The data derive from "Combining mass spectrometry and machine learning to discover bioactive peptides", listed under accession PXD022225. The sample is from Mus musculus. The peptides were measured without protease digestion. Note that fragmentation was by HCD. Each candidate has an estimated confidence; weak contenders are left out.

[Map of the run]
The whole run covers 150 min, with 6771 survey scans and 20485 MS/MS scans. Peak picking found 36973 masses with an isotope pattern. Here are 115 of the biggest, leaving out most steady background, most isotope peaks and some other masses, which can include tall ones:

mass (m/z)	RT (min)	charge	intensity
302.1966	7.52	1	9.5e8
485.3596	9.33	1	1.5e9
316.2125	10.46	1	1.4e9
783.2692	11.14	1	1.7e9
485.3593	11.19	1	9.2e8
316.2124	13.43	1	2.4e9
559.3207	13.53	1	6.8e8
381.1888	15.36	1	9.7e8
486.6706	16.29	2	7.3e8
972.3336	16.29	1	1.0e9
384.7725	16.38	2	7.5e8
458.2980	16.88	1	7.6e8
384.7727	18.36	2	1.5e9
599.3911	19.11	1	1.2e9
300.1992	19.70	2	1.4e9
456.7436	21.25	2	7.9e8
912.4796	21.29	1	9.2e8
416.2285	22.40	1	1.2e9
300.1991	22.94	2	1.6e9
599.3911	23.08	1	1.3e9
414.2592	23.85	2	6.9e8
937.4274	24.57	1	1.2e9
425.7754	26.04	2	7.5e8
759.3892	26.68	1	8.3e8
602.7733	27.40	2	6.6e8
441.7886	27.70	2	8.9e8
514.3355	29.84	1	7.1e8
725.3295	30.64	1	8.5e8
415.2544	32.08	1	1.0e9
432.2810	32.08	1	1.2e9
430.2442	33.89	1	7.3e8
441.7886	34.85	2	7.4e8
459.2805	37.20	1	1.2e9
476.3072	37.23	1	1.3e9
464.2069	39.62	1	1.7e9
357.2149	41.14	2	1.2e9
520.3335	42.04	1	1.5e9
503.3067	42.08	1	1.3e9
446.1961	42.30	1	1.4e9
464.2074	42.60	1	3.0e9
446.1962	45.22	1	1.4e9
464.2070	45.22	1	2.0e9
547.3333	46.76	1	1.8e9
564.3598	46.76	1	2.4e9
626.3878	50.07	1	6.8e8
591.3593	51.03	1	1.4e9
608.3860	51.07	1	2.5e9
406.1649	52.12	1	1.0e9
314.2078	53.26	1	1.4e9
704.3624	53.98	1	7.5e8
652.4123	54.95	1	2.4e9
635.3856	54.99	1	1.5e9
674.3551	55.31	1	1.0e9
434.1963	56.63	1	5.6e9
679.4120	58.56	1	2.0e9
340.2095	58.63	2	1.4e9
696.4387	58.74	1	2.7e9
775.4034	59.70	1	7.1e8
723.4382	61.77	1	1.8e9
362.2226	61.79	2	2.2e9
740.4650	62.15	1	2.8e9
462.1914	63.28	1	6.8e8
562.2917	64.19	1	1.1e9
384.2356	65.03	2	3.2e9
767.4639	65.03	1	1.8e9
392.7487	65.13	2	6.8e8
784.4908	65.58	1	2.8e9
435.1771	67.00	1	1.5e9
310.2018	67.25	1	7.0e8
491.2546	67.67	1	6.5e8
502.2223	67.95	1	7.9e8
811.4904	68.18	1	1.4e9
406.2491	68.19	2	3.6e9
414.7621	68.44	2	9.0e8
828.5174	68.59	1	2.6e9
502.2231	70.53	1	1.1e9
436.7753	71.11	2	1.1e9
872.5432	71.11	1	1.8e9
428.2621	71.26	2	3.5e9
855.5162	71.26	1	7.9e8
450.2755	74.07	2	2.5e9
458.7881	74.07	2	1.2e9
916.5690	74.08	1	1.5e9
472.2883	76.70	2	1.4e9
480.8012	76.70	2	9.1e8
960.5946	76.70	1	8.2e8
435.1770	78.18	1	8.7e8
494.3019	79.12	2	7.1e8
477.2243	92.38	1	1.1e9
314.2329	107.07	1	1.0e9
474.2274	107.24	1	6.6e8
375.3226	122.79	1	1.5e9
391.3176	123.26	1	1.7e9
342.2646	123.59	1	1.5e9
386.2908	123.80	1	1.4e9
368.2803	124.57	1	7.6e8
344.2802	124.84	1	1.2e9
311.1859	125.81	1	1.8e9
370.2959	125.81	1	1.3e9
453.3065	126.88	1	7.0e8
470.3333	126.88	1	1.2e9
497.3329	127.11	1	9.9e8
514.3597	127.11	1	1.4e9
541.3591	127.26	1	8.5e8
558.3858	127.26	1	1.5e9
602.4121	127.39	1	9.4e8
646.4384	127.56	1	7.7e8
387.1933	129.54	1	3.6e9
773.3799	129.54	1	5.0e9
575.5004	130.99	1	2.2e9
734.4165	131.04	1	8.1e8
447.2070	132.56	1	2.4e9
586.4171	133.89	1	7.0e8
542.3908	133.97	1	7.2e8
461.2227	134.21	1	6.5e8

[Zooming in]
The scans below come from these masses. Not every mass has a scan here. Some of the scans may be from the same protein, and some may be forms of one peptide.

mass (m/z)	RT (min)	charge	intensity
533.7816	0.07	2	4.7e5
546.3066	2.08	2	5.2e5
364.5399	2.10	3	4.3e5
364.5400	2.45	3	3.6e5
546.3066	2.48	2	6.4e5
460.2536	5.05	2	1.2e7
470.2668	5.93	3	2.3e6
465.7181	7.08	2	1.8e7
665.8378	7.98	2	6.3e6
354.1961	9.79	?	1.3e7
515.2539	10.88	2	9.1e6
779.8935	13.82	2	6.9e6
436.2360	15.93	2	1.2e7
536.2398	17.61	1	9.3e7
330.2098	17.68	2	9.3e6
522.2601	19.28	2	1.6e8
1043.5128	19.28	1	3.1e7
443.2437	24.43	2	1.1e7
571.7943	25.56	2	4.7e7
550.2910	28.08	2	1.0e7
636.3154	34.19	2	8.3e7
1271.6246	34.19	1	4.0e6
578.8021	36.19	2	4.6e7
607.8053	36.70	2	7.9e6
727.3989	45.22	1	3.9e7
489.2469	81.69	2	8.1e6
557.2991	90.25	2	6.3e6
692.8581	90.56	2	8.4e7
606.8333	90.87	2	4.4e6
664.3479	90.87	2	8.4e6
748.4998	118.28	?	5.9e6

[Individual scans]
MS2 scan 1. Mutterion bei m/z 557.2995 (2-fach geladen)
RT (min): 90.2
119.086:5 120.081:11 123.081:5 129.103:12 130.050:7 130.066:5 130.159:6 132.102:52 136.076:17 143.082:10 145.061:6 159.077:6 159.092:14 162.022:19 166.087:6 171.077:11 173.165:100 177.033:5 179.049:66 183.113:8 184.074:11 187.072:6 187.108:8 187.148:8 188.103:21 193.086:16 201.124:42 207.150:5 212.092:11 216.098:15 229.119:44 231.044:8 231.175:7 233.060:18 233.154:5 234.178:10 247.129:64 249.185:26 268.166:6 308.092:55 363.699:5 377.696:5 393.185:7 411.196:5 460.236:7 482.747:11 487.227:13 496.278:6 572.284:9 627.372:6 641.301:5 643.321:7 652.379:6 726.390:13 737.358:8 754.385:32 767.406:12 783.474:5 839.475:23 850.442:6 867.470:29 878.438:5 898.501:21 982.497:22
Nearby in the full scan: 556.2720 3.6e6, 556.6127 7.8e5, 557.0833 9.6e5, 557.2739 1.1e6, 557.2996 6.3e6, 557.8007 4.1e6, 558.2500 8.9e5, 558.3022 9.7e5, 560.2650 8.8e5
Peak annotations:
m/z 132.102: y1
m/z 188.103: a2
m/z 216.098: b2
m/z 229.119: y2-H2O
m/z 247.129: y2
m/z 268.166: internal-PGL
m/z 377.696: b7^2
m/z 482.747: b9-H2O^2
m/z 487.227: b4
m/z 496.278: internal-PGLLD
m/z 627.372: y6
m/z 641.301: b6
m/z 726.390: a7
m/z 737.358: b7-NH3
m/z 754.385: b7
m/z 783.474: y7
m/z 839.475: a8
m/z 850.442: b8-NH3
m/z 867.470: b8
m/z 898.501: y8
m/z 982.497: b9
Top candidate: NTDRPGLLDL
Confidence: 99%
Next best: none in contention

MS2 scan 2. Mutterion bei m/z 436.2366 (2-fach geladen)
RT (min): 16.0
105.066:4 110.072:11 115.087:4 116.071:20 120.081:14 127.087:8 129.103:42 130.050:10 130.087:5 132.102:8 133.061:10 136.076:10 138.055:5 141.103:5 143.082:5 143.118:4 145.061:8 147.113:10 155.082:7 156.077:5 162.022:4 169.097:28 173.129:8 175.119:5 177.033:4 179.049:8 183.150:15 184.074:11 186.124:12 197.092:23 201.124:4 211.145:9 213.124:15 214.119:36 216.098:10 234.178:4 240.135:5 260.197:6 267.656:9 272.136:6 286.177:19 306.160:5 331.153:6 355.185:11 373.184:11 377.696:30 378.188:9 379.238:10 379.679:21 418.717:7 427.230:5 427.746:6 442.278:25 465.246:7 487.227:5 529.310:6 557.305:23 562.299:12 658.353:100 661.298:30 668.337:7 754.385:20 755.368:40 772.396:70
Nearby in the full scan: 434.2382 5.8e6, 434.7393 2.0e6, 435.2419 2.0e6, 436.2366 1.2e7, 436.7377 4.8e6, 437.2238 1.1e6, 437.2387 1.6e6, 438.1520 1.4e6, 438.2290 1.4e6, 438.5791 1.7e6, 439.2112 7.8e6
Peak annotations:
m/z 127.087: internal-PG-CO
m/z 132.102: y1
m/z 155.082: internal-PG
m/z 186.124: a2
m/z 197.092: b2-NH3
m/z 214.119: b2
m/z 216.098: internal-NT
m/z 272.136: internal-DR
m/z 286.177: y3
m/z 373.184: internal-TDR
m/z 377.696: y7-H2O^2
m/z 378.188: y7-NH3^2
m/z 427.230: precursor-H2O^2
m/z 442.278: y4
m/z 487.227: internal-NTDR
m/z 557.305: y5
m/z 658.353: y6
m/z 754.385: y7-H2O
m/z 755.368: y7-NH3
m/z 772.396: y7
Top candidate: VNTDRPGL
Confidence: 99%
Next best: none in contention

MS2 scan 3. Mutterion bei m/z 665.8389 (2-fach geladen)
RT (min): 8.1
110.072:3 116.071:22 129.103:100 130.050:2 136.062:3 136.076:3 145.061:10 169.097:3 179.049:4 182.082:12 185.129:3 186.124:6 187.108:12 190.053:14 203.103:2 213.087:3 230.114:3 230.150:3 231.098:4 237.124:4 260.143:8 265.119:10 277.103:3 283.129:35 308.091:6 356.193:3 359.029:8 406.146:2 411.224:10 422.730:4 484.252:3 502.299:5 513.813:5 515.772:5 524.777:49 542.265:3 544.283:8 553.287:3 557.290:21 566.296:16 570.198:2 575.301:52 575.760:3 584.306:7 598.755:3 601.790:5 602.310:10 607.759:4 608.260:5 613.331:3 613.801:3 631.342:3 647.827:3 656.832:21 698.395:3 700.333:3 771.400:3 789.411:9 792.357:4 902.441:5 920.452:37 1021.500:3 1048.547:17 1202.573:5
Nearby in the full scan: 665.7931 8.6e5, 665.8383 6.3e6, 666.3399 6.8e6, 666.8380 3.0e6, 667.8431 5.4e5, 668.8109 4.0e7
Peak annotations:
m/z 136.076: immonium Y
m/z 169.097: b2-NH3
m/z 182.082: y1
m/z 186.124: b2
m/z 230.150: internal-KT
m/z 260.143: internal-MK
m/z 265.119: y2-H2O
m/z 283.129: y2
m/z 356.193: b4-H2O
m/z 411.224: y3
m/z 502.299: b5
m/z 515.772: b10-H2O^2
m/z 524.777: b10^2
m/z 542.265: y4
m/z 566.296: b11-H2O^2
m/z 575.301: b11^2
m/z 601.790: y11^2
m/z 613.331: b6-H2O
m/z 631.342: b6
m/z 656.832: precursor-H2O^2
m/z 700.333: y6
m/z 771.400: b8-H2O
m/z 789.411: b8
m/z 902.441: b9-H2O
m/z 920.452: b9
m/z 1048.547: b10
m/z 1202.573: y11
Top candidate: KGTSKESAMKTY
Confidence: 99%
Next best: none in contention

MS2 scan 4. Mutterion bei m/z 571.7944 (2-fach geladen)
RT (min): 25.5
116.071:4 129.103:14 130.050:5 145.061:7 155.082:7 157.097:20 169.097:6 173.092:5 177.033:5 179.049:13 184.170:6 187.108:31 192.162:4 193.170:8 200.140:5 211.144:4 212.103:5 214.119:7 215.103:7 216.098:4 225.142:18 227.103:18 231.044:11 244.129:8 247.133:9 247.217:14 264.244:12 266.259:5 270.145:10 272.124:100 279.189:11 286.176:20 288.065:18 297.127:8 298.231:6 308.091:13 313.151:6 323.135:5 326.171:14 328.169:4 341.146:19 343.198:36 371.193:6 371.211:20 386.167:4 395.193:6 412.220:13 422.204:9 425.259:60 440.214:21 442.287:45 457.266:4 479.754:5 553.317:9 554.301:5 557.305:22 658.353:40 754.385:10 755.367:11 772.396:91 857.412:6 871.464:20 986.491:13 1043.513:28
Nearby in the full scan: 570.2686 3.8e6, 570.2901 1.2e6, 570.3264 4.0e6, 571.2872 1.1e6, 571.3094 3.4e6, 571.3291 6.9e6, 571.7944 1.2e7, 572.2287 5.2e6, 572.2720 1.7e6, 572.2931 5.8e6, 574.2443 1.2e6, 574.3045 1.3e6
Compared with scan 2, this peptide measures about 271.12 Da heavier. Recurring here: that scan's y3, y5, y6 and y7.
Peak annotations:
m/z 129.103: a2
m/z 155.082: internal-PG
m/z 157.097: b2
m/z 187.108: internal-DV-CO
m/z 214.119: internal-VN
m/z 215.103: internal-DV
m/z 216.098: internal-NT
m/z 244.129: a3
m/z 272.124: b3
m/z 286.176: y3
m/z 343.198: a4
m/z 371.193: b4
m/z 386.167: internal-GDVN
m/z 557.305: y5
m/z 658.353: y6
m/z 754.385: y7-H2O
m/z 755.367: y7-NH3
m/z 772.396: y7
m/z 857.412: b8
m/z 871.464: y8
m/z 986.491: y9
m/z 1043.513: y10
Top candidate: VGDVNTDRPGL
Confidence: 99%
Next best: none in contention

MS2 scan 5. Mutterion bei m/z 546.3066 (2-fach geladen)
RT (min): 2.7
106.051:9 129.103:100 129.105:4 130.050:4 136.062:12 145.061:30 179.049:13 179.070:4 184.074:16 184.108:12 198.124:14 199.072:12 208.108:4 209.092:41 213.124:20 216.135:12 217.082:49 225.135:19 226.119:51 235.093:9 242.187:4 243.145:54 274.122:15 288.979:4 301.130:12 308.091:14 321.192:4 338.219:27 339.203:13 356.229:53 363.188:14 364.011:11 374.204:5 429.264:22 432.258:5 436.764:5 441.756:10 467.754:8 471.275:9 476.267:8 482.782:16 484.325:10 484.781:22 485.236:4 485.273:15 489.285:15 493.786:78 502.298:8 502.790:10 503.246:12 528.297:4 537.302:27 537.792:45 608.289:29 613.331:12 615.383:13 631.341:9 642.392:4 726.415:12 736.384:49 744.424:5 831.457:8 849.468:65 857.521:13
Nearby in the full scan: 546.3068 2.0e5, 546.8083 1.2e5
Peak annotations:
m/z 106.051: y1
m/z 198.124: internal-SK-H2O
m/z 216.135: internal-SK
m/z 217.082: y2-H2O
m/z 225.135: b2-H2O
m/z 226.119: b2-NH3
m/z 235.093: y2
m/z 242.187: internal-KL
m/z 243.145: b2
m/z 338.219: b3-H2O
m/z 339.203: b3-NH3
m/z 356.229: b3
m/z 363.188: y3
m/z 374.204: internal-KGTS
m/z 429.264: b8^2
m/z 484.325: b4
m/z 484.781: b9-H2O^2
m/z 485.273: b9-NH3^2
m/z 489.285: y9^2
m/z 493.786: b9^2
m/z 537.302: precursor-H2O^2
m/z 537.792: precursor-NH3^2
m/z 608.289: y6
m/z 642.392: b6
m/z 736.384: y7
m/z 831.457: y8-H2O
m/z 849.468: y8
m/z 857.521: b8
Top candidate: NKLKGTSKES
Confidence: 99%
Next best: none in contention

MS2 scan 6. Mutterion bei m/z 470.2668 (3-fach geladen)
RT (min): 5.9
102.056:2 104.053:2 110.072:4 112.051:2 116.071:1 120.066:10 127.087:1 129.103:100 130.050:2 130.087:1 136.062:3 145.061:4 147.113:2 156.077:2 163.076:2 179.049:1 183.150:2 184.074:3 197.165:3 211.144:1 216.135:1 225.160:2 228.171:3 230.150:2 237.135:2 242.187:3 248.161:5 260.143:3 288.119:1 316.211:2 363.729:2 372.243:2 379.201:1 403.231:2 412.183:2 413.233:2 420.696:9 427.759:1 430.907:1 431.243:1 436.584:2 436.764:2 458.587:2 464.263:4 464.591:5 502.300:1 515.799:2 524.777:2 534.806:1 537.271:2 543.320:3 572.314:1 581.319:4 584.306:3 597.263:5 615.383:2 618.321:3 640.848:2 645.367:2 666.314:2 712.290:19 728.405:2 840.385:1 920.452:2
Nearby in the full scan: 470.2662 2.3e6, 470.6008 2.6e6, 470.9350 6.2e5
Peak annotations:
m/z 102.056: y1-H2O
m/z 104.053: immonium M
m/z 116.071: y2-NH3^2
m/z 120.066: y1
m/z 225.160: b2-NH3
m/z 230.150: y2-H2O
m/z 242.187: b2
m/z 248.161: y2
m/z 288.119: internal-ESA
m/z 363.729: b7-NH3^2
m/z 372.243: b7^2
m/z 379.201: y3
m/z 427.759: b8-H2O^2
m/z 436.764: b8^2
m/z 464.263: precursor-H2O^3
m/z 464.591: precursor-NH3^3
m/z 515.799: b10^2
m/z 537.271: y5
m/z 572.314: b11-H2O^2
m/z 581.319: b11^2
m/z 584.306: y11^2
m/z 615.383: b6
m/z 640.848: y12^2
m/z 645.367: b12^2
m/z 666.314: y6
Top candidate: KLKGTSKESAMKT
Confidence: 99%
Next best: none in contention

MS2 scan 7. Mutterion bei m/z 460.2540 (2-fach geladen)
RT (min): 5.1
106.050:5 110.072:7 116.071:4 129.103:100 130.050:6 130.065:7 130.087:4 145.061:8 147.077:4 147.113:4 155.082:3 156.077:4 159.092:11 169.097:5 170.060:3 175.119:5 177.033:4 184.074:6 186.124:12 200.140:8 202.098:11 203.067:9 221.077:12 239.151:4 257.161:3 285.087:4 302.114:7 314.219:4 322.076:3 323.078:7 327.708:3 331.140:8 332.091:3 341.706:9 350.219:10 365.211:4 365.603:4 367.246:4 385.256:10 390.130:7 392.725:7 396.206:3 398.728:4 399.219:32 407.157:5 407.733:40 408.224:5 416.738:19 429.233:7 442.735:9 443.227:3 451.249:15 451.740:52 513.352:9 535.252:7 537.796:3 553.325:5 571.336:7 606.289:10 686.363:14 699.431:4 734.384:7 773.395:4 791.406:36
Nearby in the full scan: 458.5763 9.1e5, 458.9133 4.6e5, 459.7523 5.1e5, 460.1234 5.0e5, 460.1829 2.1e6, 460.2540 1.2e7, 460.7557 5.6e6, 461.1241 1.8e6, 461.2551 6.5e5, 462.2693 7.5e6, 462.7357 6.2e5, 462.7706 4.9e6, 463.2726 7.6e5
Peak annotations:
m/z 106.050: y1
m/z 159.092: immonium W
m/z 169.097: b2-NH3
m/z 186.124: b2
m/z 200.140: internal-KA
m/z 203.067: y2-H2O
m/z 221.077: y2
m/z 257.161: internal-GKA
m/z 302.114: internal-WD
m/z 314.219: b3
m/z 341.706: b6-NH3^2
m/z 350.219: b6^2
m/z 367.246: b4-H2O
m/z 385.256: b4
m/z 396.206: y7^2
m/z 398.728: b7-H2O^2
m/z 399.219: b7-NH3^2
m/z 407.157: y3
m/z 407.733: b7^2
m/z 451.249: precursor-H2O^2
m/z 451.740: precursor-NH3^2
m/z 513.352: b5
m/z 535.252: y4
m/z 606.289: y5
m/z 699.431: b6
m/z 734.384: y6
m/z 773.395: y7-H2O
m/z 791.406: y7
Top candidate: KGKAKWDS
Confidence: 99%
Next best: none in contention

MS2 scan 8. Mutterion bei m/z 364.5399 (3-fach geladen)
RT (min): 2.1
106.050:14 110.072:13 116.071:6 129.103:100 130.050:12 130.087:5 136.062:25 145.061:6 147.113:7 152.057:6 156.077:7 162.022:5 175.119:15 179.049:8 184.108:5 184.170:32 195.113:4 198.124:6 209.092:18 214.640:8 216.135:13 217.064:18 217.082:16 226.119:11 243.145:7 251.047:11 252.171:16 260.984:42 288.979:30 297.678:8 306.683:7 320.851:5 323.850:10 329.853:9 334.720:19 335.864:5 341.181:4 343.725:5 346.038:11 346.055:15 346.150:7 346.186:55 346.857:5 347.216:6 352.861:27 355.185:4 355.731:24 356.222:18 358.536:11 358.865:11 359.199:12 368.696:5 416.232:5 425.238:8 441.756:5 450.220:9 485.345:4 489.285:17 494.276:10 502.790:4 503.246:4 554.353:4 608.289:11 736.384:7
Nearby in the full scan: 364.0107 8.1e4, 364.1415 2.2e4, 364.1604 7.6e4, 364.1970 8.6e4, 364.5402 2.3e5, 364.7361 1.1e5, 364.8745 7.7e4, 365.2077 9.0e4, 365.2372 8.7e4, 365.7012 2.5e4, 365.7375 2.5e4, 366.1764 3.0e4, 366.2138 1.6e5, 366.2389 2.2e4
Same neutral mass as scan 5, in a different charge state. Shared peaks include that scan's b2, y1, y6, y7 and y9^2.
Peak annotations:
m/z 106.050: y1
m/z 217.082: y2-H2O
m/z 226.119: b2-NH3
m/z 243.145: b2
m/z 358.536: precursor-H2O^3
m/z 358.865: precursor-NH3^3
m/z 359.199: precursor-NH3^3+i
m/z 368.696: y7^2
m/z 416.232: y8-H2O^2
m/z 425.238: y8^2
m/z 450.220: y4
m/z 489.285: y9^2
m/z 608.289: y6
m/z 736.384: y7
Top candidate: NKLKGTSKES
Confidence: 99%
Next best: none in contention

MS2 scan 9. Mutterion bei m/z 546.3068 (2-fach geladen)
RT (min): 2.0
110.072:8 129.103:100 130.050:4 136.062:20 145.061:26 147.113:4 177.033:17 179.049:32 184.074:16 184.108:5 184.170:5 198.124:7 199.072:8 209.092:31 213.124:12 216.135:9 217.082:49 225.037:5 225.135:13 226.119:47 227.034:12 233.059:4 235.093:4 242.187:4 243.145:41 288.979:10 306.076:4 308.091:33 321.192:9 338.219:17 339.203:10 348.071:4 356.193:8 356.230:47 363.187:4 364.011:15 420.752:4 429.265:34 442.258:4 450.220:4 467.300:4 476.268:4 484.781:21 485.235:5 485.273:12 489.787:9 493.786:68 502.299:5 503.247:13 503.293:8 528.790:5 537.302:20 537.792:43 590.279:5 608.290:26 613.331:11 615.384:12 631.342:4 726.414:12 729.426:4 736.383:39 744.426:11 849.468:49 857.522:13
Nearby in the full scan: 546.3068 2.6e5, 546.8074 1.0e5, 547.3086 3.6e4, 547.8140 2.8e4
Same precursor as scan 5. The peaks in common include scan 5's b8, b8^2, b9^2, y2, y3, y6, y7 and y8.
Peak annotations:
m/z 198.124: internal-SK-H2O
m/z 216.135: internal-SK
m/z 217.082: y2-H2O
m/z 225.135: b2-H2O
m/z 226.119: b2-NH3
m/z 235.093: y2
m/z 242.187: internal-KL
m/z 243.145: b2
m/z 338.219: b3-H2O
m/z 339.203: b3-NH3
m/z 356.230: b3
m/z 363.187: y3
m/z 420.752: b8-NH3^2
m/z 429.265: b8^2
m/z 450.220: y4
m/z 467.300: b4-NH3
m/z 484.781: b9-H2O^2
m/z 485.273: b9-NH3^2
m/z 493.786: b9^2
m/z 537.302: precursor-H2O^2
m/z 537.792: precursor-NH3^2
m/z 590.279: y6-H2O
m/z 608.290: y6
m/z 729.426: b7
m/z 736.383: y7
m/z 849.468: y8
m/z 857.522: b8
Top candidate: NKLKGTSKES
Confidence: 99%
Next best: none in contention

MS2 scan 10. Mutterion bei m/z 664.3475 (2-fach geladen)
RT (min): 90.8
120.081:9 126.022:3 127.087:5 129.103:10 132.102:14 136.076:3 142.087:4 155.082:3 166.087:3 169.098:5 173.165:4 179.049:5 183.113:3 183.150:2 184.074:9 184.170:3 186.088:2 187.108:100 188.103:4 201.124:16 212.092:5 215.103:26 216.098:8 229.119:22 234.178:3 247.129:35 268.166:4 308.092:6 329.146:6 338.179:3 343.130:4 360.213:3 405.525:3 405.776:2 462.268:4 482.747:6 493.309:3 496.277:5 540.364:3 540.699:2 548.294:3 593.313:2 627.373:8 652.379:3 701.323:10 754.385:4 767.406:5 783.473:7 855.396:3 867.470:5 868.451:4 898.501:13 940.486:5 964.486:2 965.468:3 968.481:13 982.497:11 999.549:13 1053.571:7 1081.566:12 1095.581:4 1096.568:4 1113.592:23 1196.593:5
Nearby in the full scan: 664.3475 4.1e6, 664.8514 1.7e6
Against scan 1, the neutral mass is about 214.10 Da heavier. Recurring here: that scan's y1, y2, y6, y7 and y8. Moved by the same mass: scan 1's b4 to 701.323 (b6 here), b6 to 855.396 (b8 here), b7 to 968.481 (b9 here), b8 to 1081.566 (b10 here), b9 to 1196.593 (b11 here).
Peak annotations:
m/z 127.087: internal-PG-CO
m/z 132.102: y1
m/z 155.082: internal-PG
m/z 187.108: a2
m/z 188.103: internal-NT-CO
m/z 215.103: b2
m/z 216.098: internal-NT
m/z 229.119: y2-H2O
m/z 247.129: y2
m/z 268.166: internal-PGL
m/z 329.146: b3
m/z 360.213: y3
m/z 496.277: internal-PGLLD
m/z 548.294: y10-H2O^2
m/z 627.373: y6
m/z 701.323: b6
m/z 783.473: y7
m/z 855.396: b8
m/z 898.501: y8
m/z 940.486: a9
m/z 968.481: b9
m/z 999.549: y9
m/z 1053.571: a10
m/z 1081.566: b10
m/z 1095.581: y10-H2O
m/z 1096.568: y10-NH3
m/z 1113.592: y10
m/z 1196.593: b11
Top candidate: DVNTDRPGLLDL
Confidence: 99%
Next best: none in contention

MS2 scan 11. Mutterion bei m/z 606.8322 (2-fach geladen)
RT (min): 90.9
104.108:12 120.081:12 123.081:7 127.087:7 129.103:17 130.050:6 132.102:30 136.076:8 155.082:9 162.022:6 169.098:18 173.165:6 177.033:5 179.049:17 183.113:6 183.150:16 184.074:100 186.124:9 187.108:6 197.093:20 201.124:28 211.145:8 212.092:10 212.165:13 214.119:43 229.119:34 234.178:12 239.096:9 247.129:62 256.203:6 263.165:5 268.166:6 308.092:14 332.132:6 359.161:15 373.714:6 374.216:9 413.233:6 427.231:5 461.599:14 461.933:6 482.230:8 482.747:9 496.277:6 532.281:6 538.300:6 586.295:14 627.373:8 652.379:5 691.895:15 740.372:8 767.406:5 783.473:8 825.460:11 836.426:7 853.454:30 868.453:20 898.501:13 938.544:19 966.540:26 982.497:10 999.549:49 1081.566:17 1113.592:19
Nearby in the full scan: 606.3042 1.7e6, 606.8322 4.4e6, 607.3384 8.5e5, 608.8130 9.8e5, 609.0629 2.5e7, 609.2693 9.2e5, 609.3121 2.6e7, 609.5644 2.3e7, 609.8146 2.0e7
Compared with scan 1, the neutral mass is about 99.07 Da heavier. Recurring here: scan 1's y1, y2, y6, y7 and y8. Moved by the same mass, divided by the ion's charge: that scan's b4 to 586.295 (b5 here), b6 to 740.372 (b7 here), b7 to 853.454 (b8 here), b7^2 to 427.231 (b8^2 here), b8 to 966.540 (b9 here).
Peak annotations:
m/z 127.087: internal-PG-CO
m/z 132.102: y1
m/z 155.082: internal-PG
m/z 186.124: a2
m/z 197.093: b2-NH3
m/z 214.119: b2
m/z 229.119: y2-H2O
m/z 247.129: y2
m/z 268.166: internal-PGL
m/z 427.231: b8^2
m/z 496.277: internal-PGLLD
m/z 532.281: b10-H2O^2
m/z 586.295: b5
m/z 627.373: y6
m/z 740.372: b7
m/z 783.473: y7
m/z 825.460: a8
m/z 836.426: b8-NH3
m/z 853.454: b8
m/z 898.501: y8
m/z 938.544: a9
m/z 966.540: b9
m/z 999.549: y9
m/z 1081.566: b10
m/z 1113.592: y10
Top candidate: VNTDRPGLLDL
Confidence: 99%
Next best: none in contention

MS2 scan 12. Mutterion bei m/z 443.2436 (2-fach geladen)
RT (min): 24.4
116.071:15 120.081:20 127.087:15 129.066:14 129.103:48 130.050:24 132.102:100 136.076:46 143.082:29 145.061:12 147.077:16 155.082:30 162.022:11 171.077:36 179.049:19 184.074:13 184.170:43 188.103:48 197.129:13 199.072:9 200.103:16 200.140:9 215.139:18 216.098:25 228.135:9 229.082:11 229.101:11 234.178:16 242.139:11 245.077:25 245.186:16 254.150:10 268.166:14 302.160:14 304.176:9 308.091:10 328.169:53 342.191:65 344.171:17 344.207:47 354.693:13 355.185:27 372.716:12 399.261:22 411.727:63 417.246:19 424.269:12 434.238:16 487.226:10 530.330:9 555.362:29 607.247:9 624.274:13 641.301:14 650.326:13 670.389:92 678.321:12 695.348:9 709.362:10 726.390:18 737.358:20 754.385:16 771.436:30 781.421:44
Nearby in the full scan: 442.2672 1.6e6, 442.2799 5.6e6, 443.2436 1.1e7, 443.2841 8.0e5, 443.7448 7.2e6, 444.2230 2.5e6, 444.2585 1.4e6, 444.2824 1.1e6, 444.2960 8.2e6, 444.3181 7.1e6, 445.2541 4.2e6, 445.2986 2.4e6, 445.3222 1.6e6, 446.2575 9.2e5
Against scan 1, the neutral mass is about 228.11 Da lighter. Recurring here: scan 1's b2, b4, b6, b7 and y1. Moved by the same mass: that scan's y6 to 399.261 (y4 here), y7 to 555.362 (y5 here), y8 to 670.389 (y6 here).
Peak annotations:
m/z 132.102: y1
m/z 188.103: a2
m/z 199.072: b2-NH3
m/z 216.098: b2
m/z 245.186: y2
m/z 268.166: internal-PGL
m/z 399.261: y4
m/z 424.269: internal-RPGL
m/z 434.238: precursor-H2O^2
m/z 487.226: b4
m/z 555.362: y5
m/z 624.274: b6-NH3
m/z 641.301: b6
m/z 670.389: y6
m/z 726.390: a7
m/z 737.358: b7-NH3
m/z 754.385: b7
m/z 771.436: y7
Top candidate: NTDRPGLL
Confidence: 99%
Next best: none in contention

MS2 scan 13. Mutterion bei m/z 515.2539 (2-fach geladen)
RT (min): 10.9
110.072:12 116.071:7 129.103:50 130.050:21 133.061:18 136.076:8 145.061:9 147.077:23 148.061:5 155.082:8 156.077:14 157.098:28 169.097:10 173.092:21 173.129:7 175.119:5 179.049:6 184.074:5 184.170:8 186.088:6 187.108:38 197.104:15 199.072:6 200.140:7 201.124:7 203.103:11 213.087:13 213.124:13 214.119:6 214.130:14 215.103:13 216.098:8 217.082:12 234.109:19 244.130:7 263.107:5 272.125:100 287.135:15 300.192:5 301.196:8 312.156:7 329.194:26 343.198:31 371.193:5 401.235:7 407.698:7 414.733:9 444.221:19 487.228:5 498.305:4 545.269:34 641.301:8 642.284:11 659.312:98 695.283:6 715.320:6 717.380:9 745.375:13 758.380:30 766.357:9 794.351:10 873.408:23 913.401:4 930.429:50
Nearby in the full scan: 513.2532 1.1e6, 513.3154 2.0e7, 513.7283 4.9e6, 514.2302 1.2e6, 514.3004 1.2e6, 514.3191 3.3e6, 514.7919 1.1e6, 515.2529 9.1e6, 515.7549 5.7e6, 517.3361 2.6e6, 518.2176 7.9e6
Against scan 4, this peptide measures about 113.08 Da lighter. The peaks in common include that scan's b2, b3 and b4. Shifted by that mass: that scan's y3 to 173.092 (y2 here), y5 to 444.221 (y4 here), y6 to 545.269 (y5 here), y7 to 659.312 (y6 here), y8 to 758.380 (y7 here).
Peak annotations:
m/z 129.103: a2
m/z 155.082: y2-H2O
m/z 157.098: b2
m/z 173.092: y2
m/z 187.108: internal-DV-CO
m/z 199.072: internal-TD-H2O
m/z 214.119: internal-VN
m/z 215.103: internal-DV
m/z 216.098: internal-NT
m/z 217.082: internal-TD
m/z 244.130: a3
m/z 272.125: b3
m/z 329.194: y3
m/z 343.198: a4
m/z 371.193: b4
m/z 444.221: y4
m/z 487.228: internal-NTDR
m/z 545.269: y5
m/z 641.301: y6-H2O
m/z 642.284: y6-NH3
m/z 659.312: y6
m/z 758.380: y7
m/z 873.408: y8
m/z 913.401: y9-NH3
m/z 930.429: y9
Top candidate: VGDVNTDRPG
Confidence: 99%
Next best: none in contention

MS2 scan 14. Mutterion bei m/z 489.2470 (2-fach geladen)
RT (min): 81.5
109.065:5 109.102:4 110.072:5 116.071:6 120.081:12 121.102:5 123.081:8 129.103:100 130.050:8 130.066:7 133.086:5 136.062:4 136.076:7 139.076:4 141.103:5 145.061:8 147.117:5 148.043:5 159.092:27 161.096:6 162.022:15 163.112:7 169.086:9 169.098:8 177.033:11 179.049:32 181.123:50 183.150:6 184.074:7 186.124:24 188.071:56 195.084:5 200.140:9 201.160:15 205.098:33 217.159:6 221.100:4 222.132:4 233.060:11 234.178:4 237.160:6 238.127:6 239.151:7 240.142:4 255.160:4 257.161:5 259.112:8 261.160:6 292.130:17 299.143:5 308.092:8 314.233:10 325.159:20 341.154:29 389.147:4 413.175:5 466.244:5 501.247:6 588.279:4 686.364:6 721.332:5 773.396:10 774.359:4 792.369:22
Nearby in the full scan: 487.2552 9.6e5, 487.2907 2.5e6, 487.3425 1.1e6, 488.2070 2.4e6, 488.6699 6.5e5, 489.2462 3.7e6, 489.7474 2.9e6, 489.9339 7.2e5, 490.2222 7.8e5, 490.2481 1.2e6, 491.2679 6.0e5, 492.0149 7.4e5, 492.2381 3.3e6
Peak annotations:
m/z 159.092: immonium W
m/z 169.098: b2-NH3
m/z 186.124: b2
m/z 205.098: y1
m/z 239.151: b3-H2O
m/z 257.161: b3
m/z 292.130: y2
m/z 389.147: y3-H2O
m/z 501.247: internal-AKWD
m/z 686.364: b6
m/z 721.332: y5
m/z 773.396: b7
m/z 774.359: y6-H2O
m/z 792.369: y6
Top candidate: GKAKWDSW
Confidence: 99%
Next best: none in contention

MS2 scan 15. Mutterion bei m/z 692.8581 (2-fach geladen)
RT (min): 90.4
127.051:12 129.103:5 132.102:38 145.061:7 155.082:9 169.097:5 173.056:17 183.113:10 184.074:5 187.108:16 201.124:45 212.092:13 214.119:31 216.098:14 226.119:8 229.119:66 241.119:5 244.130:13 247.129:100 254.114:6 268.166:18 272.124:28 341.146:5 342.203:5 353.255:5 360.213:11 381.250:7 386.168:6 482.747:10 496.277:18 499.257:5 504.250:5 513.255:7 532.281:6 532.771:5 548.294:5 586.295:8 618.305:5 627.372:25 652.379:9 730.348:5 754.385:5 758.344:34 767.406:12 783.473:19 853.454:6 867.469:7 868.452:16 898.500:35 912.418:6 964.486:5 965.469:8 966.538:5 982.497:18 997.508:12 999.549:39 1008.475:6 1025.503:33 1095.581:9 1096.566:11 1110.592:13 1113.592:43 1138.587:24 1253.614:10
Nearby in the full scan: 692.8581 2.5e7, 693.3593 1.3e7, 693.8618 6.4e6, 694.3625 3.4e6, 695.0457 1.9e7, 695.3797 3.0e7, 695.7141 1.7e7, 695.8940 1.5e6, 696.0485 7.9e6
Compared with scan 10, this peptide measures about 57.02 Da heavier. Shared peaks include that scan's y1, y2, y3, y6, y7, y8, y9 and y10. Moved by the same mass: that scan's b2 to 272.124 (b3 here), b3 to 386.168 (b4 here), b6 to 758.344 (b7 here), b8 to 912.418 (b9 here), b9 to 1025.503 (b10 here).
Peak annotations:
m/z 132.102: y1
m/z 145.061: a2
m/z 155.082: internal-PG
m/z 173.056: b2
m/z 214.119: internal-VN
m/z 216.098: internal-NT
m/z 229.119: y2-H2O
m/z 244.130: a3
m/z 247.129: y2
m/z 254.114: b3-H2O
m/z 268.166: internal-PGL
m/z 272.124: b3
m/z 342.203: y3-H2O
m/z 360.213: y3
m/z 381.250: internal-PGLL
m/z 386.168: b4
m/z 496.277: internal-PGLLD
m/z 504.250: b10-H2O^2
m/z 513.255: b10^2
m/z 548.294: y10-H2O^2
m/z 618.305: b12-H2O^2
m/z 627.372: y6
m/z 730.348: a7
m/z 758.344: b7
m/z 783.473: y7
m/z 898.500: y8
m/z 912.418: b9
m/z 997.508: a10
m/z 999.549: y9
m/z 1008.475: b10-NH3
m/z 1025.503: b10
m/z 1095.581: y10-H2O
m/z 1096.566: y10-NH3
m/z 1110.592: a11
m/z 1113.592: y10
m/z 1138.587: b11
m/z 1253.614: b12
Top candidate: GDVNTDRPGLLDL
Confidence: 99%
Next best: none in contention

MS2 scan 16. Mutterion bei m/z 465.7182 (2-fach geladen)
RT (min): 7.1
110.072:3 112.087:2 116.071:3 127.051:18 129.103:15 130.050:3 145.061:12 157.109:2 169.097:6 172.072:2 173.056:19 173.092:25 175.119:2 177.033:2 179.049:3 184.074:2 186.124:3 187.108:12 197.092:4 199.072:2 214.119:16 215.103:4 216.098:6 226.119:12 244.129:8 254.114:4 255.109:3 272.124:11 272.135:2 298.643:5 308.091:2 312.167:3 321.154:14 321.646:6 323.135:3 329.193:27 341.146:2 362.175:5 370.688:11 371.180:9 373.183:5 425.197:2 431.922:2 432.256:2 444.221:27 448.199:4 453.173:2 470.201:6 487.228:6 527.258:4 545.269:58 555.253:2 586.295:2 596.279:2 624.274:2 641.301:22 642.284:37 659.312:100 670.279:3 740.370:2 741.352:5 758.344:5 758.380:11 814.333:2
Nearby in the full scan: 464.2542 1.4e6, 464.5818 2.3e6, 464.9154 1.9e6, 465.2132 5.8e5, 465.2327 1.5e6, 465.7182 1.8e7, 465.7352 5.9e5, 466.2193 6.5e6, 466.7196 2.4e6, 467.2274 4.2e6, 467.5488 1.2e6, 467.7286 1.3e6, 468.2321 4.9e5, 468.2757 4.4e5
Against scan 13, this peptide measures about 99.07 Da lighter. Shared peaks include that scan's y2, y3, y4, y5, y6 and y7. Moved by the same mass: scan 13's b3 to 173.056 (b2 here), b4 to 272.124 (b3 here).
Peak annotations:
m/z 112.087: immonium R-NH3
m/z 145.061: a2
m/z 173.056: b2
m/z 173.092: y2
m/z 186.124: internal-VN-CO
m/z 187.108: internal-DV-CO
m/z 214.119: internal-VN
m/z 215.103: internal-DV
m/z 216.098: internal-NT
m/z 244.129: a3
m/z 254.114: b3-H2O
m/z 272.124: b3
m/z 272.135: internal-DR
m/z 312.167: y3-NH3
m/z 321.154: y6-H2O^2
m/z 321.646: y6-NH3^2
m/z 329.193: y3
m/z 370.688: y7-H2O^2
m/z 371.180: y7-NH3^2
m/z 373.183: internal-TDR
m/z 444.221: y4
m/z 487.228: internal-NTDR
m/z 527.258: y5-H2O
m/z 545.269: y5
m/z 641.301: y6-H2O
m/z 642.284: y6-NH3
m/z 659.312: y6
m/z 740.370: y7-H2O
m/z 741.352: y7-NH3
m/z 758.344: b7
m/z 758.380: y7
Top candidate: GDVNTDRPG
Confidence: 99%
Next best: none in contention

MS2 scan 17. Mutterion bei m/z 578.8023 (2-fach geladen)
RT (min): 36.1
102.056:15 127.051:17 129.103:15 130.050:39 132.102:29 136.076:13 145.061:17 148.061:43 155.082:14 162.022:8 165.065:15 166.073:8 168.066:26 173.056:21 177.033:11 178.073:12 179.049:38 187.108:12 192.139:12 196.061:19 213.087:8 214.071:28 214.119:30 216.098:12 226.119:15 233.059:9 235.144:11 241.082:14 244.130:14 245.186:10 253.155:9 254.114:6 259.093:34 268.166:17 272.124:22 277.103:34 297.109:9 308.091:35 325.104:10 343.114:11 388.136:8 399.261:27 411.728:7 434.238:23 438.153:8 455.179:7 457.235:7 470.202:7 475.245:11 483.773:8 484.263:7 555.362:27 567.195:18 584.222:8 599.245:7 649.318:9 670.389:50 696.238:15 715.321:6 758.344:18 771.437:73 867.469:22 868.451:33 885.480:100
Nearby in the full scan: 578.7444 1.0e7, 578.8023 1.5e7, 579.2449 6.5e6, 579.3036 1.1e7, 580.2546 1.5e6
Compared with scan 16, this peptide measures about 226.17 Da heavier. Shared peaks include that scan's b2, b3 and b7. Shifted by that mass: scan 16's y2 to 399.261 (y4 here), y3 to 555.362 (y5 here), y4 to 670.389 (y6 here), y5 to 771.437 (y7 here), y6 to 885.480 (y8 here).
Peak annotations:
m/z 132.102: y1
m/z 145.061: a2
m/z 155.082: internal-PG
m/z 173.056: b2
m/z 214.119: internal-VN
m/z 216.098: internal-NT
m/z 244.130: a3
m/z 245.186: y2
m/z 254.114: b3-H2O
m/z 268.166: internal-PGL
m/z 272.124: b3
m/z 399.261: y4
m/z 434.238: y8-H2O^2
m/z 483.773: y9-H2O^2
m/z 484.263: y9-NH3^2
m/z 555.362: y5
m/z 670.389: y6
m/z 758.344: b7
m/z 771.437: y7
m/z 867.469: y8-H2O
m/z 868.451: y8-NH3
m/z 885.480: y8
Top candidate: GDVNTDRPGLL
Confidence: 99%
Next best: none in contention

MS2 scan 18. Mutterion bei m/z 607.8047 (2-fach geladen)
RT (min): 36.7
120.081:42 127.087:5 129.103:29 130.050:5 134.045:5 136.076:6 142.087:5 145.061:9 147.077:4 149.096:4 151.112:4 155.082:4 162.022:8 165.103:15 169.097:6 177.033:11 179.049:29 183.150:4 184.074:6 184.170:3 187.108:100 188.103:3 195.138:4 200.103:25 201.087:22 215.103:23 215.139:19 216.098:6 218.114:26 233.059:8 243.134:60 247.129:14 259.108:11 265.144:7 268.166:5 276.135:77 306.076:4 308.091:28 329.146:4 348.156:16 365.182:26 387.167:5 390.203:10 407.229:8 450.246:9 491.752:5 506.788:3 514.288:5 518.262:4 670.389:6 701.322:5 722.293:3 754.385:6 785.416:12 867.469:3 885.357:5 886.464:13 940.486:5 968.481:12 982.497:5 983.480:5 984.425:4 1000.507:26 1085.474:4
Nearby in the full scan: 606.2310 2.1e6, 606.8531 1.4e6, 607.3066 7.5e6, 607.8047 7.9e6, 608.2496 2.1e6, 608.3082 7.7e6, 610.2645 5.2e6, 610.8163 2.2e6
Compared with scan 10, the neutral mass is about 113.09 Da lighter. The peaks in common include scan 10's b2, b3, b6 and b9. Moved by the same mass: scan 10's y2 to 134.045 (y1 here), y3 to 247.129 (y2 here), y6 to 514.288 (y5 here), y7 to 670.389 (y6 here), y8 to 785.416 (y7 here).
Peak annotations:
m/z 134.045: y1
m/z 187.108: a2
m/z 215.103: b2
m/z 247.129: y2
m/z 268.166: internal-PGL
m/z 329.146: b3
m/z 491.752: y9-H2O^2
m/z 514.288: y5
m/z 670.389: y6
m/z 701.322: b6
m/z 785.416: y7
m/z 886.464: y8
m/z 940.486: a9
m/z 968.481: b9
m/z 982.497: y9-H2O
m/z 983.480: y9-NH3
m/z 1000.507: y9
Top candidate: DVNTDRPGLLD
Confidence: 99%
Next best: none in contention

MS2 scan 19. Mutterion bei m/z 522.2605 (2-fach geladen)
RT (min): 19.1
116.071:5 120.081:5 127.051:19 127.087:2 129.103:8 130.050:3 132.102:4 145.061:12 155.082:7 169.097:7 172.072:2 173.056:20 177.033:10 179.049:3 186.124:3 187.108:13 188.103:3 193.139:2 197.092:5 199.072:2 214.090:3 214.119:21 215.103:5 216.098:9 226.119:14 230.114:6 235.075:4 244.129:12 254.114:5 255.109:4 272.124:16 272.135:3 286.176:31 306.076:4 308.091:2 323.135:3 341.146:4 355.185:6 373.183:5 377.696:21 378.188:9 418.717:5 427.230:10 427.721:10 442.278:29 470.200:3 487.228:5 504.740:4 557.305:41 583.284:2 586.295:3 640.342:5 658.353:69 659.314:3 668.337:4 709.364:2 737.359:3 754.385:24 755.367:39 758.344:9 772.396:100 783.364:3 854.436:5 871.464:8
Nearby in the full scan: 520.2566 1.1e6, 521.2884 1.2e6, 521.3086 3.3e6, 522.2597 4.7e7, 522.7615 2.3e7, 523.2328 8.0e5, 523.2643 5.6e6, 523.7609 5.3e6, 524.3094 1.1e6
Relative to scan 4, the neutral mass is about 99.07 Da lighter. Recurring here: scan 4's y3, y5, y6, y7 and y8. Moved by the same mass: that scan's b3 to 173.056 (b2 here), b4 to 272.124 (b3 here), b8 to 758.344 (b7 here).
Peak annotations:
m/z 127.087: internal-PG-CO
m/z 132.102: y1
m/z 145.061: a2
m/z 155.082: internal-PG
m/z 173.056: b2
m/z 186.124: internal-VN-CO
m/z 187.108: internal-DV-CO
m/z 188.103: internal-NT-CO
m/z 214.119: internal-VN
m/z 215.103: internal-DV
m/z 216.098: internal-NT
m/z 244.129: a3
m/z 254.114: b3-H2O
m/z 272.124: b3
m/z 272.135: internal-DR
m/z 286.176: y3
m/z 373.183: internal-TDR
m/z 377.696: y7-H2O^2
m/z 378.188: y7-NH3^2
m/z 427.230: y8-H2O^2
m/z 427.721: y8-NH3^2
m/z 442.278: y4
m/z 487.228: internal-NTDR
m/z 557.305: y5
m/z 640.342: y6-H2O
m/z 658.353: y6
m/z 754.385: y7-H2O
m/z 755.367: y7-NH3
m/z 758.344: b7
m/z 772.396: y7
m/z 854.436: y8-NH3
m/z 871.464: y8
Top candidate: GDVNTDRPGL
Confidence: 99%
Next best: none in contention

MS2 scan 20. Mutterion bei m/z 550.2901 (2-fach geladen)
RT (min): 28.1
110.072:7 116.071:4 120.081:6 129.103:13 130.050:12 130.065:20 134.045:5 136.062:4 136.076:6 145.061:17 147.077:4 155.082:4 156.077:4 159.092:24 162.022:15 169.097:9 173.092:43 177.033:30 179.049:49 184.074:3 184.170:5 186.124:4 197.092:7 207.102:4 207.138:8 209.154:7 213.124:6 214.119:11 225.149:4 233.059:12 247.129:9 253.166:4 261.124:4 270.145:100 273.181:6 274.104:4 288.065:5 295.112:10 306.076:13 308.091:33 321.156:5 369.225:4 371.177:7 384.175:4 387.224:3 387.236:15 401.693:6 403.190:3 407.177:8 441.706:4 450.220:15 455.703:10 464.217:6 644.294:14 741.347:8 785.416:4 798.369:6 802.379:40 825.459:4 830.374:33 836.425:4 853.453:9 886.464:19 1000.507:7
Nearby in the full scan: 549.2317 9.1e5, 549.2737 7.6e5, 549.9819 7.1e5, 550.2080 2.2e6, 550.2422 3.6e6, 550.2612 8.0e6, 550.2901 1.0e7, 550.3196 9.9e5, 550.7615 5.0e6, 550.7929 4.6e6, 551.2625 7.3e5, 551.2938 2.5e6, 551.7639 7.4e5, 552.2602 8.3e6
Relative to scan 11, the neutral mass is about 113.08 Da lighter. Recurring here: scan 11's b2 and b8. Moved by the same mass: scan 11's y2 to 134.045 (y1 here), y8 to 785.416 (y7 here), y9 to 886.464 (y8 here), y10 to 1000.507 (y9 here).
Peak annotations:
m/z 134.045: y1
m/z 186.124: a2
m/z 197.092: b2-NH3
m/z 214.119: b2
m/z 247.129: y2
m/z 785.416: y7
m/z 825.459: a8
m/z 836.425: b8-NH3
m/z 853.453: b8
m/z 886.464: y8
m/z 1000.507: y9
Top candidate: VNTDRPGLLD
Confidence: 90%
Next best: none in contention

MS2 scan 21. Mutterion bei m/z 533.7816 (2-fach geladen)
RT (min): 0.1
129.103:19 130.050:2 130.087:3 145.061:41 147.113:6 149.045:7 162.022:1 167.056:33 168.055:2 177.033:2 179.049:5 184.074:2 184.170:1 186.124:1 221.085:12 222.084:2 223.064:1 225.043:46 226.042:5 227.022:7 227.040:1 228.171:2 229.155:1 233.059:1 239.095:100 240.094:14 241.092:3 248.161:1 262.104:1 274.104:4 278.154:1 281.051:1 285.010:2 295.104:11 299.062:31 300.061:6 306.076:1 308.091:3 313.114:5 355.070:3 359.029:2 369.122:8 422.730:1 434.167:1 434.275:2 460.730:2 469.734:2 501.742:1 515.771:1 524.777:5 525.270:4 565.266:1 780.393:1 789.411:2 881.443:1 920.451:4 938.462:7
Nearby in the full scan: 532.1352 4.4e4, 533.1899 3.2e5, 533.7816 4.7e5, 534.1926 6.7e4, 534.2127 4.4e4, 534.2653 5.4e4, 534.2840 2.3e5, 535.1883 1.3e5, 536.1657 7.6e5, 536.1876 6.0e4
Relative to scan 3, the neutral mass is about 264.11 Da lighter. The peaks in common include scan 3's b2, b8 and b9. Shifted by that mass, divided by the ion's charge: scan 3's y3 to 147.113 (y1 here), y4 to 278.154 (y2 here), y11 to 938.462 (y9 here), y11^2 to 469.734 (y9^2 here).
Peak annotations:
m/z 129.103: y1-H2O
m/z 130.087: y1-NH3
m/z 147.113: y1
m/z 186.124: b2
m/z 278.154: y2
m/z 460.730: b9^2
m/z 469.734: y9^2
m/z 524.777: precursor-H2O^2
m/z 525.270: precursor-NH3^2
m/z 565.266: y5
m/z 780.393: y7
m/z 789.411: b8
m/z 881.443: y8
m/z 920.451: b9
m/z 938.462: y9
Top candidate: KGTSKESAMK
Confidence: 90%
Next best: none in contention

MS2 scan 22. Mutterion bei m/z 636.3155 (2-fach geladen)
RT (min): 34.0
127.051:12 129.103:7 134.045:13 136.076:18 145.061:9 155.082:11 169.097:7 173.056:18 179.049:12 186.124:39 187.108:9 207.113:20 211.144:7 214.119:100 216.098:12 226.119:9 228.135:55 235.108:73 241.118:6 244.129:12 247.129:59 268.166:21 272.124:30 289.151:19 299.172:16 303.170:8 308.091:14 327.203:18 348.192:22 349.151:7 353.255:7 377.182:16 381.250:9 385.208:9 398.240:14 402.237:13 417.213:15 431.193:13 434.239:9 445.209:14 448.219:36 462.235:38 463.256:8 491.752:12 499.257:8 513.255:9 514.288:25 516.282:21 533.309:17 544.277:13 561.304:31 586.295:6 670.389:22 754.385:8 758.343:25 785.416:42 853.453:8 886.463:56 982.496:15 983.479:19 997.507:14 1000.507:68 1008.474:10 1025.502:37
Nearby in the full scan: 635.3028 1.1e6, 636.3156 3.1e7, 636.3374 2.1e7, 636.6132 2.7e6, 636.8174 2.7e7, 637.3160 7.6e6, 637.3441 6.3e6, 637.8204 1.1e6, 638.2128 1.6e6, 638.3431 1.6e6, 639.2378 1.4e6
Compared with scan 18, the neutral mass is about 57.02 Da heavier. Recurring here: scan 18's y1, y2, y5, y6, y7, y8 and y9. Shifted by that mass: that scan's b2 to 272.124 (b3 here), b6 to 758.343 (b7 here), b9 to 1025.502 (b10 here).
Peak annotations:
m/z 134.045: y1
m/z 145.061: a2
m/z 173.056: b2
m/z 244.129: a3
m/z 247.129: y2
m/z 268.166: internal-PGL
m/z 272.124: b3
m/z 381.250: internal-PGLL
m/z 491.752: y9-H2O^2
m/z 513.255: b10^2
m/z 514.288: y5
m/z 670.389: y6
m/z 758.343: b7
m/z 785.416: y7
m/z 886.463: y8
m/z 982.496: y9-H2O
m/z 983.479: y9-NH3
m/z 997.507: a10
m/z 1000.507: y9
m/z 1008.474: b10-NH3
m/z 1025.502: b10
Top candidate: GDVNTDRPGLLD
Confidence: 99%
Next best: none in contention

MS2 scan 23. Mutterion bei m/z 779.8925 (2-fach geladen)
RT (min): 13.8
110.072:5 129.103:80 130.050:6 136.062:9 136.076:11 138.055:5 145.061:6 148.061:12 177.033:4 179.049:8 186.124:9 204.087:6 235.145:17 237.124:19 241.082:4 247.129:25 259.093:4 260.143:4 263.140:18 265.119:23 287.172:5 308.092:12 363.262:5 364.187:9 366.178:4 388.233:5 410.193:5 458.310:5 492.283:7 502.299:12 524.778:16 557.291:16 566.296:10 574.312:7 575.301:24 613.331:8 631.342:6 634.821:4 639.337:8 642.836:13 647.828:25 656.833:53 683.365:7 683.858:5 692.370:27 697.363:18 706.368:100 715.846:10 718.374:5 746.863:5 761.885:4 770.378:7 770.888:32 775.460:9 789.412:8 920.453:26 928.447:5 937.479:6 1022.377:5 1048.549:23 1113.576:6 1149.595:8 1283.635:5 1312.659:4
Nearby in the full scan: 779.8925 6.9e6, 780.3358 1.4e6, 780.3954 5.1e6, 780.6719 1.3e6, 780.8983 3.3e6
Compared with scan 3, this peptide measures about 228.11 Da heavier. Shared peaks include that scan's b2, b5, b6, b8, b9, b10, b10^2 and b11^2. Moved by the same mass, divided by the ion's charge: scan 3's y1 to 410.193 (y3 here), y3 to 639.337 (y5 here), y4 to 770.378 (y6 here), y6 to 928.447 (y8 here), y11^2 to 715.846 (y13^2 here).
Peak annotations:
m/z 130.050: y1-H2O
m/z 136.076: immonium Y
m/z 148.061: y1
m/z 186.124: b2
m/z 235.145: internal-YV-CO
m/z 237.124: internal-TY-CO
m/z 247.129: y2
m/z 260.143: internal-MK
m/z 263.140: internal-YV
m/z 265.119: internal-TY
m/z 287.172: b3
m/z 364.187: internal-TYV
m/z 410.193: y3
m/z 492.283: internal-KTYV
m/z 502.299: b5
m/z 524.778: b10^2
m/z 566.296: b11-H2O^2
m/z 575.301: b11^2
m/z 613.331: b6-H2O
m/z 631.342: b6
m/z 639.337: y5
m/z 647.828: b12-H2O^2
m/z 656.833: b12^2
m/z 697.363: b13-H2O^2
m/z 706.368: b13^2
m/z 715.846: y13^2
m/z 718.374: b7
m/z 770.378: y6
m/z 770.888: precursor-H2O^2
m/z 789.412: b8
m/z 920.453: b9
m/z 928.447: y8
m/z 1048.549: b10
m/z 1149.595: b11
m/z 1312.659: b12
Top candidate: KGTSKESAMKTYVE
Confidence: 99%
Next best: none in contention

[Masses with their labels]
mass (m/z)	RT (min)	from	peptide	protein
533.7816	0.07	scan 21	KGTSKESAMK	Dbi
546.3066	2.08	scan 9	NKLKGTSKES	Dbi
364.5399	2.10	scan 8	NKLKGTSKES	Dbi
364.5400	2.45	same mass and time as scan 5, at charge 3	NKLKGTSKES	Dbi
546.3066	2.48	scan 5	NKLKGTSKES	Dbi
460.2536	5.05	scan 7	KGKAKWDS	Dbi
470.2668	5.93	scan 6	KLKGTSKESAMKT	Dbi
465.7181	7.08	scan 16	GDVNTDRPG	Dbi
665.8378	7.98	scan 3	KGTSKESAMKTY	Dbi
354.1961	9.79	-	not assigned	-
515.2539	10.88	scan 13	VGDVNTDRPG	Dbi
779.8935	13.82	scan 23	KGTSKESAMKTYVE	Dbi
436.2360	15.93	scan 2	VNTDRPGL	Dbi
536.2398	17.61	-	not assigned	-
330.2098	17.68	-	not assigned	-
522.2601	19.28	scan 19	GDVNTDRPGL	Dbi
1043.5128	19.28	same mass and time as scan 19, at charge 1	GDVNTDRPGL	Dbi
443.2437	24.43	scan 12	NTDRPGLL	Dbi
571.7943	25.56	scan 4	VGDVNTDRPGL	Dbi
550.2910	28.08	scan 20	VNTDRPGLLD	Dbi
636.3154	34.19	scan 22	GDVNTDRPGLLD	Dbi
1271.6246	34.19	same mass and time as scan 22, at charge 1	GDVNTDRPGLLD	Dbi
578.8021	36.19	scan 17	GDVNTDRPGLL	Dbi
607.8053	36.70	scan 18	DVNTDRPGLLD	Dbi
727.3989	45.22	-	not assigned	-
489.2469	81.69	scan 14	GKAKWDSW	Dbi
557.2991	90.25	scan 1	NTDRPGLLDL	Dbi
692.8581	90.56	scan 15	GDVNTDRPGLLDL	Dbi
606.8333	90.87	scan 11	VNTDRPGLLDL	Dbi
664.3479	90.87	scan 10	DVNTDRPGLLDL	Dbi
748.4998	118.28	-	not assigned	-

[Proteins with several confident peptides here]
- Scans 1, 2, 3, 4, 5, 6, 7, 8, 9, 10, 11, 12, 13, 14, 15, 16, 17, 18, 19, 20, 21, 22 and 23: 21 peptides of Acyl-CoA-binding protein (Dbi, P31786). These scans cover residues 37-76 of its 87 residues.